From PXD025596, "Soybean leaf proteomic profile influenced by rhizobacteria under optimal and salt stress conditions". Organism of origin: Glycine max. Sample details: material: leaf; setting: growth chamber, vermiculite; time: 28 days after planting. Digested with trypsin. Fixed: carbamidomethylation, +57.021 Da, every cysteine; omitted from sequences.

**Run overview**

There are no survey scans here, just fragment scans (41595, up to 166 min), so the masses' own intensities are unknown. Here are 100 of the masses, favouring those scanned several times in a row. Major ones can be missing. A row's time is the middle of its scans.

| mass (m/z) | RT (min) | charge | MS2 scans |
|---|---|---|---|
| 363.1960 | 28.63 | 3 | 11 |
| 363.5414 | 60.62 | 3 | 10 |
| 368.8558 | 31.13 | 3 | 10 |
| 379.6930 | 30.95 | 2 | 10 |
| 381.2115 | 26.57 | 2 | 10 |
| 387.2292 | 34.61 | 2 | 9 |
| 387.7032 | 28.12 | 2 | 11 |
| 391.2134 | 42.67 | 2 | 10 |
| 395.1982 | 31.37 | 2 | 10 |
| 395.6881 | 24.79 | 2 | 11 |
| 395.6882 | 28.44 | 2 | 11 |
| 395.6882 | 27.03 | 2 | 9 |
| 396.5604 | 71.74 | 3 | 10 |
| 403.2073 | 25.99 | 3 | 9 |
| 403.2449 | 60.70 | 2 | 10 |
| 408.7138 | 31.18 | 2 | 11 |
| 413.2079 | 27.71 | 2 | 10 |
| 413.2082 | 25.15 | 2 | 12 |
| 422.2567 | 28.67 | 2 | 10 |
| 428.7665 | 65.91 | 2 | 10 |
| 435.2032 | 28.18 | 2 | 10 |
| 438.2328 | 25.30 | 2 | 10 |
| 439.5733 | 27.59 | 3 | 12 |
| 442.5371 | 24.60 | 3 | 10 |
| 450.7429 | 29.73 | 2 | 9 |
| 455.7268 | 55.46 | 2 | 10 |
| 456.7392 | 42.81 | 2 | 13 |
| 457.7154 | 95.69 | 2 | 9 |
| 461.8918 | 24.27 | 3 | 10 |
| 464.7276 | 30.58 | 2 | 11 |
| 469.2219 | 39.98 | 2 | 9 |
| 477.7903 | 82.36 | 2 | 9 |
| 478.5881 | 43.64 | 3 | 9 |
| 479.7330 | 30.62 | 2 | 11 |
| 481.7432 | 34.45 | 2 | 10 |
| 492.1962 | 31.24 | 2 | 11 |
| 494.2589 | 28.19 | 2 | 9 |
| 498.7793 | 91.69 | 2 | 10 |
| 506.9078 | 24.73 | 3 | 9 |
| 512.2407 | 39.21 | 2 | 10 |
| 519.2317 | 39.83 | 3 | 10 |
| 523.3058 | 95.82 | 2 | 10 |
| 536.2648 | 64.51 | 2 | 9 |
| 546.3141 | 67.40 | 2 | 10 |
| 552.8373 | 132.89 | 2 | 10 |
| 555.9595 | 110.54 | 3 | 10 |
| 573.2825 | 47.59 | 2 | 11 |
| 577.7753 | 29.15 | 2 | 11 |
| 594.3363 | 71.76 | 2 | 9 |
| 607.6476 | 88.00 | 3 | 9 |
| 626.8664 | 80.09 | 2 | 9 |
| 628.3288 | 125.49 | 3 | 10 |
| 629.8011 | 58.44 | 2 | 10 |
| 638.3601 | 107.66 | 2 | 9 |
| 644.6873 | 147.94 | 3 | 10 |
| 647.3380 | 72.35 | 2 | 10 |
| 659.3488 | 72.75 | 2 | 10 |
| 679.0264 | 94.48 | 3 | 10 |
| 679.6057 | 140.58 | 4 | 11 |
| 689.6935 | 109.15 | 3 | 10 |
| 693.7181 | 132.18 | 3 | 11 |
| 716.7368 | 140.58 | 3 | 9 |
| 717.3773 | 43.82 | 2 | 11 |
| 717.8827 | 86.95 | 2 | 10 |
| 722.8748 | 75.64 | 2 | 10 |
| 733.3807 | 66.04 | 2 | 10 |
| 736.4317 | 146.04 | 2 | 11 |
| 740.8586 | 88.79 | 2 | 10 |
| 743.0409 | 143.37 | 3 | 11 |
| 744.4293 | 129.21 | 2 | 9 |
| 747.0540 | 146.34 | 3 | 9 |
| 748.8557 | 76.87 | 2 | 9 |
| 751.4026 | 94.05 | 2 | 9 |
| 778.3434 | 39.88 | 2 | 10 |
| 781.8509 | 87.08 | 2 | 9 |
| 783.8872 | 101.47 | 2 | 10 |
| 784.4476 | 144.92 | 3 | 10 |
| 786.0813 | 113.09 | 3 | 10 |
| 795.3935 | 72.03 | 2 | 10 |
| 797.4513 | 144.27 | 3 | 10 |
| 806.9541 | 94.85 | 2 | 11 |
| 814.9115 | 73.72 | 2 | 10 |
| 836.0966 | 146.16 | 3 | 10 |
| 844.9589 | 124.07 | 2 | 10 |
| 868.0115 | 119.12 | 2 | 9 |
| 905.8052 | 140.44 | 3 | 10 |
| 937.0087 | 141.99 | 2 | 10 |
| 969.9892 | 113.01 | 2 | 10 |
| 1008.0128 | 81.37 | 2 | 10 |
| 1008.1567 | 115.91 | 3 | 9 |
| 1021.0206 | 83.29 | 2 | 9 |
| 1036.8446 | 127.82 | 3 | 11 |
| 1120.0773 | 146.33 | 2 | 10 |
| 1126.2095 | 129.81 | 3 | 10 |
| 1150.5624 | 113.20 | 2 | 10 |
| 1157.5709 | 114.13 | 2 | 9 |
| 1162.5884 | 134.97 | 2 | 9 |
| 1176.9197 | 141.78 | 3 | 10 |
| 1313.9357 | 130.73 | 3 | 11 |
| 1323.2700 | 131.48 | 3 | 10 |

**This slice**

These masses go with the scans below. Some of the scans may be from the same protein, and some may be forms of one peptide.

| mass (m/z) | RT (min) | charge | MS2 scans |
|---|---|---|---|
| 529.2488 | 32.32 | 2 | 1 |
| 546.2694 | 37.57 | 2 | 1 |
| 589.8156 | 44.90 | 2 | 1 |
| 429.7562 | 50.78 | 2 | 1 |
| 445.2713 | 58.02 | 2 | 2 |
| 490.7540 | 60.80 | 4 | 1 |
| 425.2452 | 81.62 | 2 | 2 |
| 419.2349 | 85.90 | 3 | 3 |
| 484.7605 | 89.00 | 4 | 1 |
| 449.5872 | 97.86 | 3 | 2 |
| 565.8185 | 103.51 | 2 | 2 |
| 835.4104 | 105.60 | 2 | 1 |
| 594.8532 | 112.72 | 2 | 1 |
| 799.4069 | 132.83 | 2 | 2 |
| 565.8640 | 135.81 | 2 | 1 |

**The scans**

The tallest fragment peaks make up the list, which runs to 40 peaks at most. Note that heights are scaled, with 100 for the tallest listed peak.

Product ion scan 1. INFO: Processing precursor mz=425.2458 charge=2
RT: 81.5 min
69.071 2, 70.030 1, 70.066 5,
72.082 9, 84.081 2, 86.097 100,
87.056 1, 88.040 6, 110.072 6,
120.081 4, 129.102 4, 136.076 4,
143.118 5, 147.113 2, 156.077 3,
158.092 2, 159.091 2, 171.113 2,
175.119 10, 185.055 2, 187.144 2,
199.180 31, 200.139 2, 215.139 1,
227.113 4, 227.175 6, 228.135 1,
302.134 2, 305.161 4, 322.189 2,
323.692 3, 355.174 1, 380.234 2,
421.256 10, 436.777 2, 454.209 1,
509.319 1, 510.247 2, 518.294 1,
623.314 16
Annotated peaks:
175.119  y(1)
322.189  y(2)
421.256  y(3)
623.314  y(5)
227.175  b(2)
158.092  y(1)-NH3
305.161  y(2)-NH3
199.180  a(2)
302.134  internal SDV
72.082  immonium V
86.097  immonium L/I
88.040  immonium D
120.081  immonium F
Peptide call: LISDVFR [probable]
Protein: Glycosyltransferase (LOC100778995, I1LEK0)

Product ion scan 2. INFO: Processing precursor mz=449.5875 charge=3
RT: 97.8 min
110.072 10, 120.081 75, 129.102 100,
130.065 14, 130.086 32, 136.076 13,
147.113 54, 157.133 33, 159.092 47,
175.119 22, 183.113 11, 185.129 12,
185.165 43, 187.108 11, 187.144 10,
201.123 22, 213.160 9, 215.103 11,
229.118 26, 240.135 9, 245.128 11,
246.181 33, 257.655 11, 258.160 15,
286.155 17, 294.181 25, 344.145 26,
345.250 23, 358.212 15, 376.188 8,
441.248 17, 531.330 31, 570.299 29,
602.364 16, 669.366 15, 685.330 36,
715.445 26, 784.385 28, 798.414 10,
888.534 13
Annotated peaks:
147.113  y(1)
246.181  y(2)
345.250  y(3)
531.330  y(4)
888.534  y(7)
129.102  y(1)-H2O
130.086  y(1)-NH3
257.655  y(4)-NH3²⁺
685.330  b(6)-H2O
798.414  b(7)-H2O
358.212  internal PFL
120.081  immonium F
159.092  immonium W
Peptide call: NSEKPFLWVVK [secure]
Protein: Glycosyltransferase (LOC100778995, I1LEK0)

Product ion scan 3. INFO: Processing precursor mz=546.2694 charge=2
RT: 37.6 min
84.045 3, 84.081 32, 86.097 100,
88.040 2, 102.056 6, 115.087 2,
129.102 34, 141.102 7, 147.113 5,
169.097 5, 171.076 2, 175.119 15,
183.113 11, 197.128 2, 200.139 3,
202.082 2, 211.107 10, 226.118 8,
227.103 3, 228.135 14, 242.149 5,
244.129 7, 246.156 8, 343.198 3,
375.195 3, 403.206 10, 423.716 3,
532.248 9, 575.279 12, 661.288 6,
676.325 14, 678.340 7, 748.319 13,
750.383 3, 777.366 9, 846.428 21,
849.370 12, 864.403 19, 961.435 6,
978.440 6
Annotated peaks:
175.119  y(1)
246.156  y(2)
375.195  y(3)
575.279  y(5)
676.325  y(6)
777.366  y(7)
864.403  y(8)
978.440  y(9)
228.135  b(2)
961.435  y(9)-NH3
211.107  b(2)-NH3
200.139  a(2)
202.082  internal NS
84.045  immonium E-H2O
86.097  immonium L/I
102.056  immonium E
Peptide call: LNSTTAEEAR [secure]
Protein: Membrane insertase YidC/Oxa/ALB C-terminal domain-containing protein (LOC100815190, I1LNE2)

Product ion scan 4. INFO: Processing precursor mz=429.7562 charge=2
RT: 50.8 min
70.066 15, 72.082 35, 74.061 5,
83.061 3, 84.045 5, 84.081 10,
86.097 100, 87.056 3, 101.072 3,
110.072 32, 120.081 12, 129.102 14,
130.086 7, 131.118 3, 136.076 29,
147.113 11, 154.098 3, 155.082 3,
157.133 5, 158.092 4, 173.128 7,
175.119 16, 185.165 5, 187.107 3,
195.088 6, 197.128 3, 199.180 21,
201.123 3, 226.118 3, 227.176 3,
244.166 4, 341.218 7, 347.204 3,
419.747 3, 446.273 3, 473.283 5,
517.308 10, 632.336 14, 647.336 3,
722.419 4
Annotated peaks:
175.119  y(1)
347.204  y(3)
446.273  y(4)
517.308  y(5)
632.336  y(6)
227.176  b(2)
158.092  y(1)-NH3
199.180  a(2)
72.082  immonium V
74.061  immonium T
86.097  immonium L/I
Peptide call: IIDAVATR [secure]
Protein: beta-ketoacyl-[acyl-carrier-protein] synthase III (LOC100813007, I1L735)

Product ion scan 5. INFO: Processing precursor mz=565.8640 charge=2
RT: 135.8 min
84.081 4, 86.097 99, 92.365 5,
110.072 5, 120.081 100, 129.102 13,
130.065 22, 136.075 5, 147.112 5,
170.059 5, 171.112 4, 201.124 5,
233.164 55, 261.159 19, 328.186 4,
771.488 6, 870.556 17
Annotated peaks:
147.112  y(1)
771.488  y(7)
870.556  y(8)
261.159  b(2)
129.102  y(1)-H2O
233.164  a(2)
171.112  internal LG
328.186  internal LVD
84.081  immonium K-NH3
86.097  immonium L/I
120.081  immonium F
Peptide call: FLVDILLGLK [favoured]
Protein: Plastid lipid-associated protein/fibrillin conserved domain-containing protein (LOC100810403, A0A0R0EFS3), if the peptide is right

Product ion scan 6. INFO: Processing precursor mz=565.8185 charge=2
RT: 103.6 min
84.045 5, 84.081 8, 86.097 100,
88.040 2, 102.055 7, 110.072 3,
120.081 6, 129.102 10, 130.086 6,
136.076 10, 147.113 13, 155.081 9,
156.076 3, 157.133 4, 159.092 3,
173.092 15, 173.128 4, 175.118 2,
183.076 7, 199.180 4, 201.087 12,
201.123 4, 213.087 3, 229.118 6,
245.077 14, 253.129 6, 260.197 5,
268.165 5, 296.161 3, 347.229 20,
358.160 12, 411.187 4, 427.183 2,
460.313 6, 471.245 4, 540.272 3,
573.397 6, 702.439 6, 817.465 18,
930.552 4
Annotated peaks:
147.113  y(1)
260.197  y(2)
347.229  y(3)
460.313  y(4)
573.397  y(5)
702.439  y(6)
817.465  y(7)
930.552  y(8)
201.087  b(2)
129.102  y(1)-H2O
130.086  y(1)-NH3
183.076  b(2)-H2O
296.161  b(3)-H2O
411.187  b(4)-H2O
102.055  a(1)
173.092  a(2)
173.128  internal IS-CO
201.123  internal IS
229.118  internal ID
245.077  internal DE
358.160  internal IDE
471.245  internal IDEL
84.045  immonium E-H2O
84.081  immonium K-NH3
86.097  immonium L/I
88.040  immonium D
Peptide call: EAIDELISLK [secure]
Protein: Plastid lipid-associated protein/fibrillin conserved domain-containing protein (LOC100810403, A0A0R0EFS3)

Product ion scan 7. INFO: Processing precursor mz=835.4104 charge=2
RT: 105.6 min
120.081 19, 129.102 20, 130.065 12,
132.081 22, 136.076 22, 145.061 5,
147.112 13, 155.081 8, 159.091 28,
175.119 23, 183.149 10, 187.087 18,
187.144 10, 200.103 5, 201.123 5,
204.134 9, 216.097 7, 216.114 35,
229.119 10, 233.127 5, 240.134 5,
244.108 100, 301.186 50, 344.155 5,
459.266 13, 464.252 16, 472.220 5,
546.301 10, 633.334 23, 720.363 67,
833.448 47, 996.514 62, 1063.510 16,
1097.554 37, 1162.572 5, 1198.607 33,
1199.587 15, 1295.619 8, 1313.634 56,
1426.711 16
Annotated peaks:
175.119  y(1)
459.266  y(4)
546.301  y(5)
633.334  y(6)
720.363  y(7)
833.448  y(8)
996.514  y(9)
1097.554  y(10)
1198.607  y(11)
1313.634  y(12)
1426.711  y(13)
244.108  b(2)
472.220  b(4)
1295.619  y(12)-H2O
216.114  a(2)
145.061  internal SG
201.123  internal LS
229.119  internal LD
136.076  immonium Y
159.091  immonium W
Peptide call: GWLDTTYLSSSGNLR [secure]
Protein: Plastid lipid-associated protein/fibrillin conserved domain-containing protein (LOC100810403, A0A0R0EFS3)

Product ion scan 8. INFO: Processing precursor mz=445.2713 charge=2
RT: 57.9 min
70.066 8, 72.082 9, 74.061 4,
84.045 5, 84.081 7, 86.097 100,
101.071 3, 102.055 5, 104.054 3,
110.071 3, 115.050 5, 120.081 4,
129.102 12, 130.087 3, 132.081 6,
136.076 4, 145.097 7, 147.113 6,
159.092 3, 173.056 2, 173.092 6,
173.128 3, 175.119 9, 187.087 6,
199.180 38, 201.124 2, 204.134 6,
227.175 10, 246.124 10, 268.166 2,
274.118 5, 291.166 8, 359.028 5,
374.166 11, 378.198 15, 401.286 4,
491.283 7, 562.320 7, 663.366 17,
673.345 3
Annotated peaks:
147.113  y(1)
204.134  y(2)
291.166  y(3)
378.198  y(4)
491.283  y(5)
562.320  y(6)
663.366  y(7)
227.175  b(2)
129.102  y(1)-H2O
130.087  y(1)-NH3
199.180  a(2)
145.097  internal TA-CO
173.092  internal TA
173.128  internal IS-CO
201.124  internal IS
74.061  immonium T
84.081  immonium K-NH3
86.097  immonium L/I
Peptide call: LLTAISSGK [secure]
Protein: Plastid lipid-associated protein/fibrillin conserved domain-containing protein (LOC100810403, A0A0R0EFS3)

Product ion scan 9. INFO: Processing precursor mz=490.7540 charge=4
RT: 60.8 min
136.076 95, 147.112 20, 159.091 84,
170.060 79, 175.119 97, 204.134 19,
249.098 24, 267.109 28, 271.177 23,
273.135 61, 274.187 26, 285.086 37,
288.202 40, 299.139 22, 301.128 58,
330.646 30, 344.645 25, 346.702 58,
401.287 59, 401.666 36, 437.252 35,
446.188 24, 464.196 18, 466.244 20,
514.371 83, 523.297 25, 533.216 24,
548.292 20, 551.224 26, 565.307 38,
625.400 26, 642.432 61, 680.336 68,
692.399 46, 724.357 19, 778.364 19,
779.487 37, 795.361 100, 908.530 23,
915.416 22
Annotated peaks:
175.119  y(1)
288.202  y(2)
401.287  y(3)
514.371  y(4)
642.432  y(5)
779.487  y(6)
908.530  y(7)
523.297  y(8)²⁺
301.128  b(2)
464.196  b(3)
551.224  b(4)
344.645  b(5)²⁺
401.666  b(6)²⁺
915.416  b(7)
271.177  y(2)-NH3
625.400  y(5)-NH3
533.216  b(4)-H2O
267.109  b(4)-H2O²⁺
273.135  a(2)
136.076  immonium Y
Peptide call: HYYSHNIHEHQLLLR [secure]
Protein: AAA+ ATPase domain-containing protein (LOC100776268, A0A0R4J3Y6)

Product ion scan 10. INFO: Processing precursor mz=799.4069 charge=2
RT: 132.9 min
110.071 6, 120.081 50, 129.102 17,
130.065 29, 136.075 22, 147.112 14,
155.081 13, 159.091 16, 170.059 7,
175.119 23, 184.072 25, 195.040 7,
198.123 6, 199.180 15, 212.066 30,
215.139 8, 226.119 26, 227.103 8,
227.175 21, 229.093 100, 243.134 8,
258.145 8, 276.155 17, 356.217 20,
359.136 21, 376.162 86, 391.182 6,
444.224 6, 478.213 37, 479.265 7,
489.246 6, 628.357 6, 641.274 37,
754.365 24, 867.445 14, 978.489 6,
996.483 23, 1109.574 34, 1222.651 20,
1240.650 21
Annotated peaks:
147.112  y(1)
276.155  y(2)
391.182  y(3)
478.213  y(4)
641.274  y(5)
754.365  y(6)
867.445  y(7)
996.483  y(8)
1109.574  y(9)
1222.651  y(10)
229.093  b(2)
376.162  b(3)
489.246  b(4)
129.102  y(1)-H2O
258.145  y(2)-H2O
978.489  y(8)-H2O
212.066  b(2)-NH3
359.136  b(3)-NH3
199.180  internal IL-CO
215.139  internal LE-CO
227.175  internal IL
243.134  internal LE
356.217  internal ILE
120.081  immonium F
136.075  immonium Y
Peptide call: NNFILELLYSDEK [secure]
Protein: Plastid lipid-associated protein/fibrillin conserved domain-containing protein (LOC100810403, A0A0R0EFS3)

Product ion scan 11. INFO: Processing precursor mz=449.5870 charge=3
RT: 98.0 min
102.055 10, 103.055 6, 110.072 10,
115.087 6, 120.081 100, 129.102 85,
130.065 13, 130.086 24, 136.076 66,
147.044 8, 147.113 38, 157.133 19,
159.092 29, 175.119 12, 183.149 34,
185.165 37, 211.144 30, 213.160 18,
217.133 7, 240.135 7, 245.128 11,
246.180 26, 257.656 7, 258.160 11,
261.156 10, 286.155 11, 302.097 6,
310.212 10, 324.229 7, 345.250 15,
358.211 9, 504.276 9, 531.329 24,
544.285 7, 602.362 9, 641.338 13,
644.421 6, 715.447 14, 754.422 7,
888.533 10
Same precursor as scan 2 and at about the same time. Recurring here: scan 2's y(1), y(2), y(3), y(4) and y(7).
Annotated peaks:
147.113  y(1)
246.180  y(2)
345.250  y(3)
531.329  y(4)
888.533  y(7)
129.102  y(1)-H2O
130.086  y(1)-NH3
257.656  y(4)-NH3²⁺
358.211  internal PFL
102.055  immonium E
120.081  immonium F
159.092  immonium W
Peptide call: NSEKPFLWVVK [secure]
Protein: Glycosyltransferase (LOC100778995, I1LEK0)

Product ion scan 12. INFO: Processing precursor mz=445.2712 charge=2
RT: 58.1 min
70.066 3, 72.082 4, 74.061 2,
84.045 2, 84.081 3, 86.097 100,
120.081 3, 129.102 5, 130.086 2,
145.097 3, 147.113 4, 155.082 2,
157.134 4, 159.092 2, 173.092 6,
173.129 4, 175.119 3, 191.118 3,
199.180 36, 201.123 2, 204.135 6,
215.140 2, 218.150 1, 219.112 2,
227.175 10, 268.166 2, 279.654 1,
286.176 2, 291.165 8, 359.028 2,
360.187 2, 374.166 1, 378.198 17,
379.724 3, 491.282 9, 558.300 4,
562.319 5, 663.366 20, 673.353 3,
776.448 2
Same precursor as scan 8 and at about the same time. Recurring here: that scan's b(2), y(1), y(2), y(3), y(4), y(5), y(6) and y(7).
Annotated peaks:
147.113  y(1)
204.135  y(2)
291.165  y(3)
378.198  y(4)
491.282  y(5)
562.319  y(6)
663.366  y(7)
776.448  y(8)
227.175  b(2)
129.102  y(1)-H2O
130.086  y(1)-NH3
360.187  y(4)-H2O
379.724  y(8)-H2O²⁺
199.180  a(2)
145.097  internal TA-CO
155.082  internal TA-H2O
173.092  internal TA
173.129  internal IS-CO
201.123  internal IS
215.140  internal LT
268.166  internal LTA-H2O
286.176  internal LTA
74.061  immonium T
84.081  immonium K-NH3
86.097  immonium L/I
Peptide call: LLTAISSGK [secure]
Protein: Plastid lipid-associated protein/fibrillin conserved domain-containing protein (LOC100810403, A0A0R0EFS3)

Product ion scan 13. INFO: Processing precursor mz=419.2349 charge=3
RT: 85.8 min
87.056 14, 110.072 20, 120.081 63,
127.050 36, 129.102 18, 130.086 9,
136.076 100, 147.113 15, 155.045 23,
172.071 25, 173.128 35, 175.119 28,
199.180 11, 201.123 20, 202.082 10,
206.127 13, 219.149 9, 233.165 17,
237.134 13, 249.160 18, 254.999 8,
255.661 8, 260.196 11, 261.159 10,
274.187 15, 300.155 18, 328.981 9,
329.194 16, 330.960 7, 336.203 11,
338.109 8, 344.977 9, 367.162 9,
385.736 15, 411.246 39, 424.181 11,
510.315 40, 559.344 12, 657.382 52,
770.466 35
Annotated peaks:
175.119  y(1)
274.187  y(2)
411.246  y(3)
206.127  y(3)²⁺
510.315  y(4)
255.661  y(4)²⁺
657.382  y(5)
329.194  y(5)²⁺
770.466  y(6)
385.736  y(6)²⁺
172.071  b(2)
155.045  b(2)-NH3
173.128  internal SI-CO
201.123  internal SI
202.082  internal NS
233.165  internal LF-CO
237.134  internal VH
261.159  internal LF
336.203  internal VHV
87.056  immonium N
110.072  immonium H
120.081  immonium F
Peptide call: GNNSILFVHVR [secure]
Protein: Plastid lipid-associated protein/fibrillin conserved domain-containing protein (LOC100810403, A0A0R0EFS3)

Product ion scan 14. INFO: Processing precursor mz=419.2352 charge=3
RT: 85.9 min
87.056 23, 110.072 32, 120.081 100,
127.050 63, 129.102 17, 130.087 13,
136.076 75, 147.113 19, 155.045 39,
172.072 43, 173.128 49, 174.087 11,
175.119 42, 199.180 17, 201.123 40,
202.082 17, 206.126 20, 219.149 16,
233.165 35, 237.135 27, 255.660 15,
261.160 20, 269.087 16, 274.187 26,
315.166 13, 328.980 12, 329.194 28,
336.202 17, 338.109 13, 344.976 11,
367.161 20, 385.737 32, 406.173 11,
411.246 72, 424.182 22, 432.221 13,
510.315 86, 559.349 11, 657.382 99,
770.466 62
Same precursor as scan 13 and at about the same time. The peaks in common include that scan's y(3), y(3)²⁺, y(4), y(4)²⁺, y(5), y(5)²⁺, y(6) and y(6)²⁺.
Annotated peaks:
175.119  y(1)
274.187  y(2)
411.246  y(3)
206.126  y(3)²⁺
510.315  y(4)
255.660  y(4)²⁺
657.382  y(5)
329.194  y(5)²⁺
770.466  y(6)
385.737  y(6)²⁺
172.072  b(2)
155.045  b(2)-NH3
269.087  b(3)-NH3
173.128  internal SI-CO
174.087  internal NS-CO
201.123  internal SI
202.082  internal NS
233.165  internal LF-CO
237.135  internal VH
261.160  internal LF
315.166  internal NSI
336.202  internal VHV
87.056  immonium N
110.072  immonium H
120.081  immonium F
Peptide call: GNNSILFVHVR [secure]
Protein: Plastid lipid-associated protein/fibrillin conserved domain-containing protein (LOC100810403, A0A0R0EFS3)

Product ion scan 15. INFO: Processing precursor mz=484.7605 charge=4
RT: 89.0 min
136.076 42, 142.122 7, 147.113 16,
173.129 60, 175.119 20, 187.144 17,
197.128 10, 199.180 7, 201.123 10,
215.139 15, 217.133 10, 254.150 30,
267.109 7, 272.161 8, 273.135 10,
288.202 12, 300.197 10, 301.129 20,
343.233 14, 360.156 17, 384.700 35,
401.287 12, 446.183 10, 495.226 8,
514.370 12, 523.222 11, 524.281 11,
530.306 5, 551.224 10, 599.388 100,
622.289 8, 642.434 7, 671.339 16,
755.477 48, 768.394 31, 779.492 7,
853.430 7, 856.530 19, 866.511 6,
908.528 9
Annotated peaks:
175.119  y(1)
288.202  y(2)
401.287  y(3)
514.370  y(4)
642.434  y(5)
779.492  y(6)
908.528  y(7)
301.129  b(2)
551.224  b(4)
446.183  b(3)-H2O
267.109  b(4)-H2O²⁺
273.135  a(2)
136.076  immonium Y
Peptide call: HYYSLNIHEHQLLLR [secure]
Protein: a variant or close relative of AAA+ ATPase domain-containing protein (LOC100776268, A0A0R4J3Y6)

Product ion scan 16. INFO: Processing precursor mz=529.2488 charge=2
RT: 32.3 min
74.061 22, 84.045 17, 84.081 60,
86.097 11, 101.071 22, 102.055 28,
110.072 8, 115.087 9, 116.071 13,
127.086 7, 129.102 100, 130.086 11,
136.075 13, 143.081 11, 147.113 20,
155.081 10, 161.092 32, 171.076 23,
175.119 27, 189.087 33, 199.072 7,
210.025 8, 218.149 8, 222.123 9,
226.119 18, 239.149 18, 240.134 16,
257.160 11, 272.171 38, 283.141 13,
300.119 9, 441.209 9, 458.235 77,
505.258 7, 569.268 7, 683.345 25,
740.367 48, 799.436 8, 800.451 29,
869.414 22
Annotated peaks:
175.119  y(1)
458.235  y(4)
683.345  y(6)
740.367  y(7)
869.414  y(8)
189.087  b(2)
441.209  y(4)-NH3
569.268  y(5)-NH3
171.076  b(2)-H2O
300.119  b(3)-H2O
74.061  a(1)
161.092  a(2)
283.141  internal GPQ
84.045  immonium E-H2O
101.071  immonium Q
102.055  immonium E
Peptide call: TSEGPQPGER [secure]
Protein: Membrane insertase YidC/Oxa/ALB C-terminal domain-containing protein (LOC100815190, I1LNE2)

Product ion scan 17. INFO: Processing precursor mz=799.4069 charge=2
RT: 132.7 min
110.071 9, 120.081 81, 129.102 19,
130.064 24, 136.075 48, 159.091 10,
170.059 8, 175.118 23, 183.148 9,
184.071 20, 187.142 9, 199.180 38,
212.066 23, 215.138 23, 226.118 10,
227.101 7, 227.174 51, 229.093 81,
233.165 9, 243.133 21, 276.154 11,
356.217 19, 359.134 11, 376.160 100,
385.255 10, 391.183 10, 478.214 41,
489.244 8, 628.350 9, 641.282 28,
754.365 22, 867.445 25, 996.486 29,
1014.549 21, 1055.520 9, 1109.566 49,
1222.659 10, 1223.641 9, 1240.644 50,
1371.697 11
The same precursor as scan 10 and at about the same time. Recurring here: that scan's y(3), y(4), y(5), y(6), y(7), y(8), y(9) and y(10).
Annotated peaks:
276.154  y(2)
391.183  y(3)
478.214  y(4)
641.282  y(5)
754.365  y(6)
867.445  y(7)
996.486  y(8)
1109.566  y(9)
1222.659  y(10)
229.093  b(2)
376.160  b(3)
489.244  b(4)
129.102  y(1)-H2O
212.066  b(2)-NH3
359.134  b(3)-NH3
199.180  internal IL-CO
215.138  internal LE-CO
227.174  internal IL
243.133  internal LE
356.217  internal ILE
120.081  immonium F
136.075  immonium Y
Peptide call: NNFILELLYSDEK [secure]
Protein: Plastid lipid-associated protein/fibrillin conserved domain-containing protein (LOC100810403, A0A0R0EFS3)

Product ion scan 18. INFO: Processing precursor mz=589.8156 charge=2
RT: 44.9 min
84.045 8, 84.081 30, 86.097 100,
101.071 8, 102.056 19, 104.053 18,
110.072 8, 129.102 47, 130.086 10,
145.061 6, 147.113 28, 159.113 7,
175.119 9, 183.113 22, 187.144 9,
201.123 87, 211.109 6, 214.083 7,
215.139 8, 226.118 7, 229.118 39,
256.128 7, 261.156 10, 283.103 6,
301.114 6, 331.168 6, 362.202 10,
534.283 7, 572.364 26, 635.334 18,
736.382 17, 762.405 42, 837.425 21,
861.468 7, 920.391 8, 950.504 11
Annotated peaks:
147.113  y(1)
261.156  y(2)
362.202  y(3)
534.283  y(5)
635.334  y(6)
736.382  y(7)
837.425  y(8)
950.504  y(9)
229.118  b(2)
129.102  y(1)-H2O
130.086  y(1)-NH3
211.109  b(2)-H2O
102.056  a(1)
201.123  a(2)
187.144  internal LT-CO
215.139  internal LT
84.045  immonium E-H2O
84.081  immonium K-NH3
86.097  immonium L/I
Peptide call: EVLTTTTATNK [secure]
Protein: a variant or close relative of Membrane insertase YidC/Oxa/ALB C-terminal domain-containing protein (LOC100815190, I1LNE2)

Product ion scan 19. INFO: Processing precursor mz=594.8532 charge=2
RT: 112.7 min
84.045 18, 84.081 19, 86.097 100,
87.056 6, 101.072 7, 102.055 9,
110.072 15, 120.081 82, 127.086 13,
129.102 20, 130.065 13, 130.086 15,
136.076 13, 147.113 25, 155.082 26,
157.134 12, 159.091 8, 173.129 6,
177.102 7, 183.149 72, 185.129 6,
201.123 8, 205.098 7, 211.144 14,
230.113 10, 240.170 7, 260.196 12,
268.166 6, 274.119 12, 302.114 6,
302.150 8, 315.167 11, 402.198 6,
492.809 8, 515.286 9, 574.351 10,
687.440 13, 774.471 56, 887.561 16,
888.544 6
Annotated peaks:
147.113  y(1)
260.196  y(2)
574.351  y(5)
687.440  y(6)
774.471  y(7)
887.561  y(8)
492.809  y(9)²⁺
205.098  b(2)
302.150  b(3)
129.102  y(1)-H2O
130.086  y(1)-NH3
177.102  a(2)
127.086  internal GP-CO
155.082  internal GP
173.129  internal IS-CO
183.149  internal PI-CO
201.123  internal IS
211.144  internal PI
268.166  internal GPI
315.167  internal LSN
402.198  internal SLSN
84.081  immonium K-NH3
86.097  immonium L/I
87.056  immonium N
120.081  immonium F
Peptide call: FGPISLSNIIK [secure]
Protein: Glycosyltransferase (LOC100778995, I1LEK0)

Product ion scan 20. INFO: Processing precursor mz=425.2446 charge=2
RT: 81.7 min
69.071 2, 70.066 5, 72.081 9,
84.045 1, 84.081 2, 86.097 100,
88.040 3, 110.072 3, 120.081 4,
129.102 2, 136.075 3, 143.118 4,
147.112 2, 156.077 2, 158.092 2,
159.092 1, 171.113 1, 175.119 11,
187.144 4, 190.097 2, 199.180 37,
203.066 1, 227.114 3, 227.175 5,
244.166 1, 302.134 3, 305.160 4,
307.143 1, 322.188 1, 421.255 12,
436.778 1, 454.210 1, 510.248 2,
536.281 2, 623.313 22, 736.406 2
Same precursor as scan 1 and at about the same time. The peaks in common include scan 1's b(2), y(1), y(2), y(3) and y(5).
Annotated peaks:
175.119  y(1)
322.188  y(2)
421.255  y(3)
536.281  y(4)
623.313  y(5)
227.175  b(2)
158.092  y(1)-NH3
305.160  y(2)-NH3
199.180  a(2)
203.066  internal SD
302.134  internal SDV
72.081  immonium V
86.097  immonium L/I
88.040  immonium D
120.081  immonium F
Peptide call: LISDVFR [secure]
Protein: Glycosyltransferase (LOC100778995, I1LEK0)

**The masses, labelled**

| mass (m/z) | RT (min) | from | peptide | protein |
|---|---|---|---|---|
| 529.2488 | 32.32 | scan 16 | TSEGPQPGER | Membrane insertase YidC/Oxa/ALB C-terminal domain-containing protein (I1LNE2) |
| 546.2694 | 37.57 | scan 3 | LNSTTAEEAR | Membrane insertase YidC/Oxa/ALB C-terminal domain-containing protein (I1LNE2) |
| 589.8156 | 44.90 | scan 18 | EVLTTTTATNK | a variant or close relative of Membrane insertase YidC/Oxa/ALB C-terminal domain-containing protein (I1LNE2) |
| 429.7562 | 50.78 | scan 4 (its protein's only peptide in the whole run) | IIDAVATR | beta-ketoacyl-[acyl-carrier-protein] synthase III (I1L735) (rests on one peptide) |
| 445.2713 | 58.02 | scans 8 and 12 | LLTAISSGK | Plastid lipid-associated protein/fibrillin conserved domain-containing protein (A0A0R0EFS3) |
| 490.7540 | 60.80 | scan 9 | HYYSHNIHEHQLLLR | AAA+ ATPase domain-containing protein (A0A0R4J3Y6) |
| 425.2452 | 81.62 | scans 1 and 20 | LISDVFR | Glycosyltransferase (I1LEK0) |
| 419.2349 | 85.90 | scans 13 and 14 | GNNSILFVHVR | Plastid lipid-associated protein/fibrillin conserved domain-containing protein (A0A0R0EFS3) |
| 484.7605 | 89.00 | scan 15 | HYYSLNIHEHQLLLR | a variant or close relative of AAA+ ATPase domain-containing protein (A0A0R4J3Y6) |
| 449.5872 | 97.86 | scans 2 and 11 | NSEKPFLWVVK | Glycosyltransferase (I1LEK0) |
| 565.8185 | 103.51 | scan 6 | EAIDELISLK | Plastid lipid-associated protein/fibrillin conserved domain-containing protein (A0A0R0EFS3) |
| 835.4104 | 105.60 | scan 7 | GWLDTTYLSSSGNLR | Plastid lipid-associated protein/fibrillin conserved domain-containing protein (A0A0R0EFS3) |
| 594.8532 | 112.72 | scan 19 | FGPISLSNIIK | Glycosyltransferase (I1LEK0) |
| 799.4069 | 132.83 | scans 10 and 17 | NNFILELLYSDEK | Plastid lipid-associated protein/fibrillin conserved domain-containing protein (A0A0R0EFS3) |
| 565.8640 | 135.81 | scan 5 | FLVDILLGLK (uncertain) | Plastid lipid-associated protein/fibrillin conserved domain-containing protein (A0A0R0EFS3), if the peptide is right |

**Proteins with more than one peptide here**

- Scans 1, 2, 11, 19 and 20: 3 peptides of Glycosyltransferase (LOC100778995, I1LEK0). These scans cover residues 154-164, 366-376 and 452-458 of its 527 residues.
- Scans 3, 16 and 18: 3 peptides of Membrane insertase YidC/Oxa/ALB C-terminal domain-containing protein (LOC100815190, I1LNE2) or of its close relatives.
- Scans 6, 7, 8, 10, 12, 13, 14 and 17: 5 peptides of Plastid lipid-associated protein/fibrillin conserved domain-containing protein (LOC100810403, A0A0R0EFS3). These scans cover residues 191-205, 227-235, 239-248, 344-356 and 362-372 of its 377 residues. Scan 5 may belong here too.
- Scans 9 and 15: 2 peptides of AAA+ ATPase domain-containing protein (LOC100776268, A0A0R4J3Y6) or of its close relatives.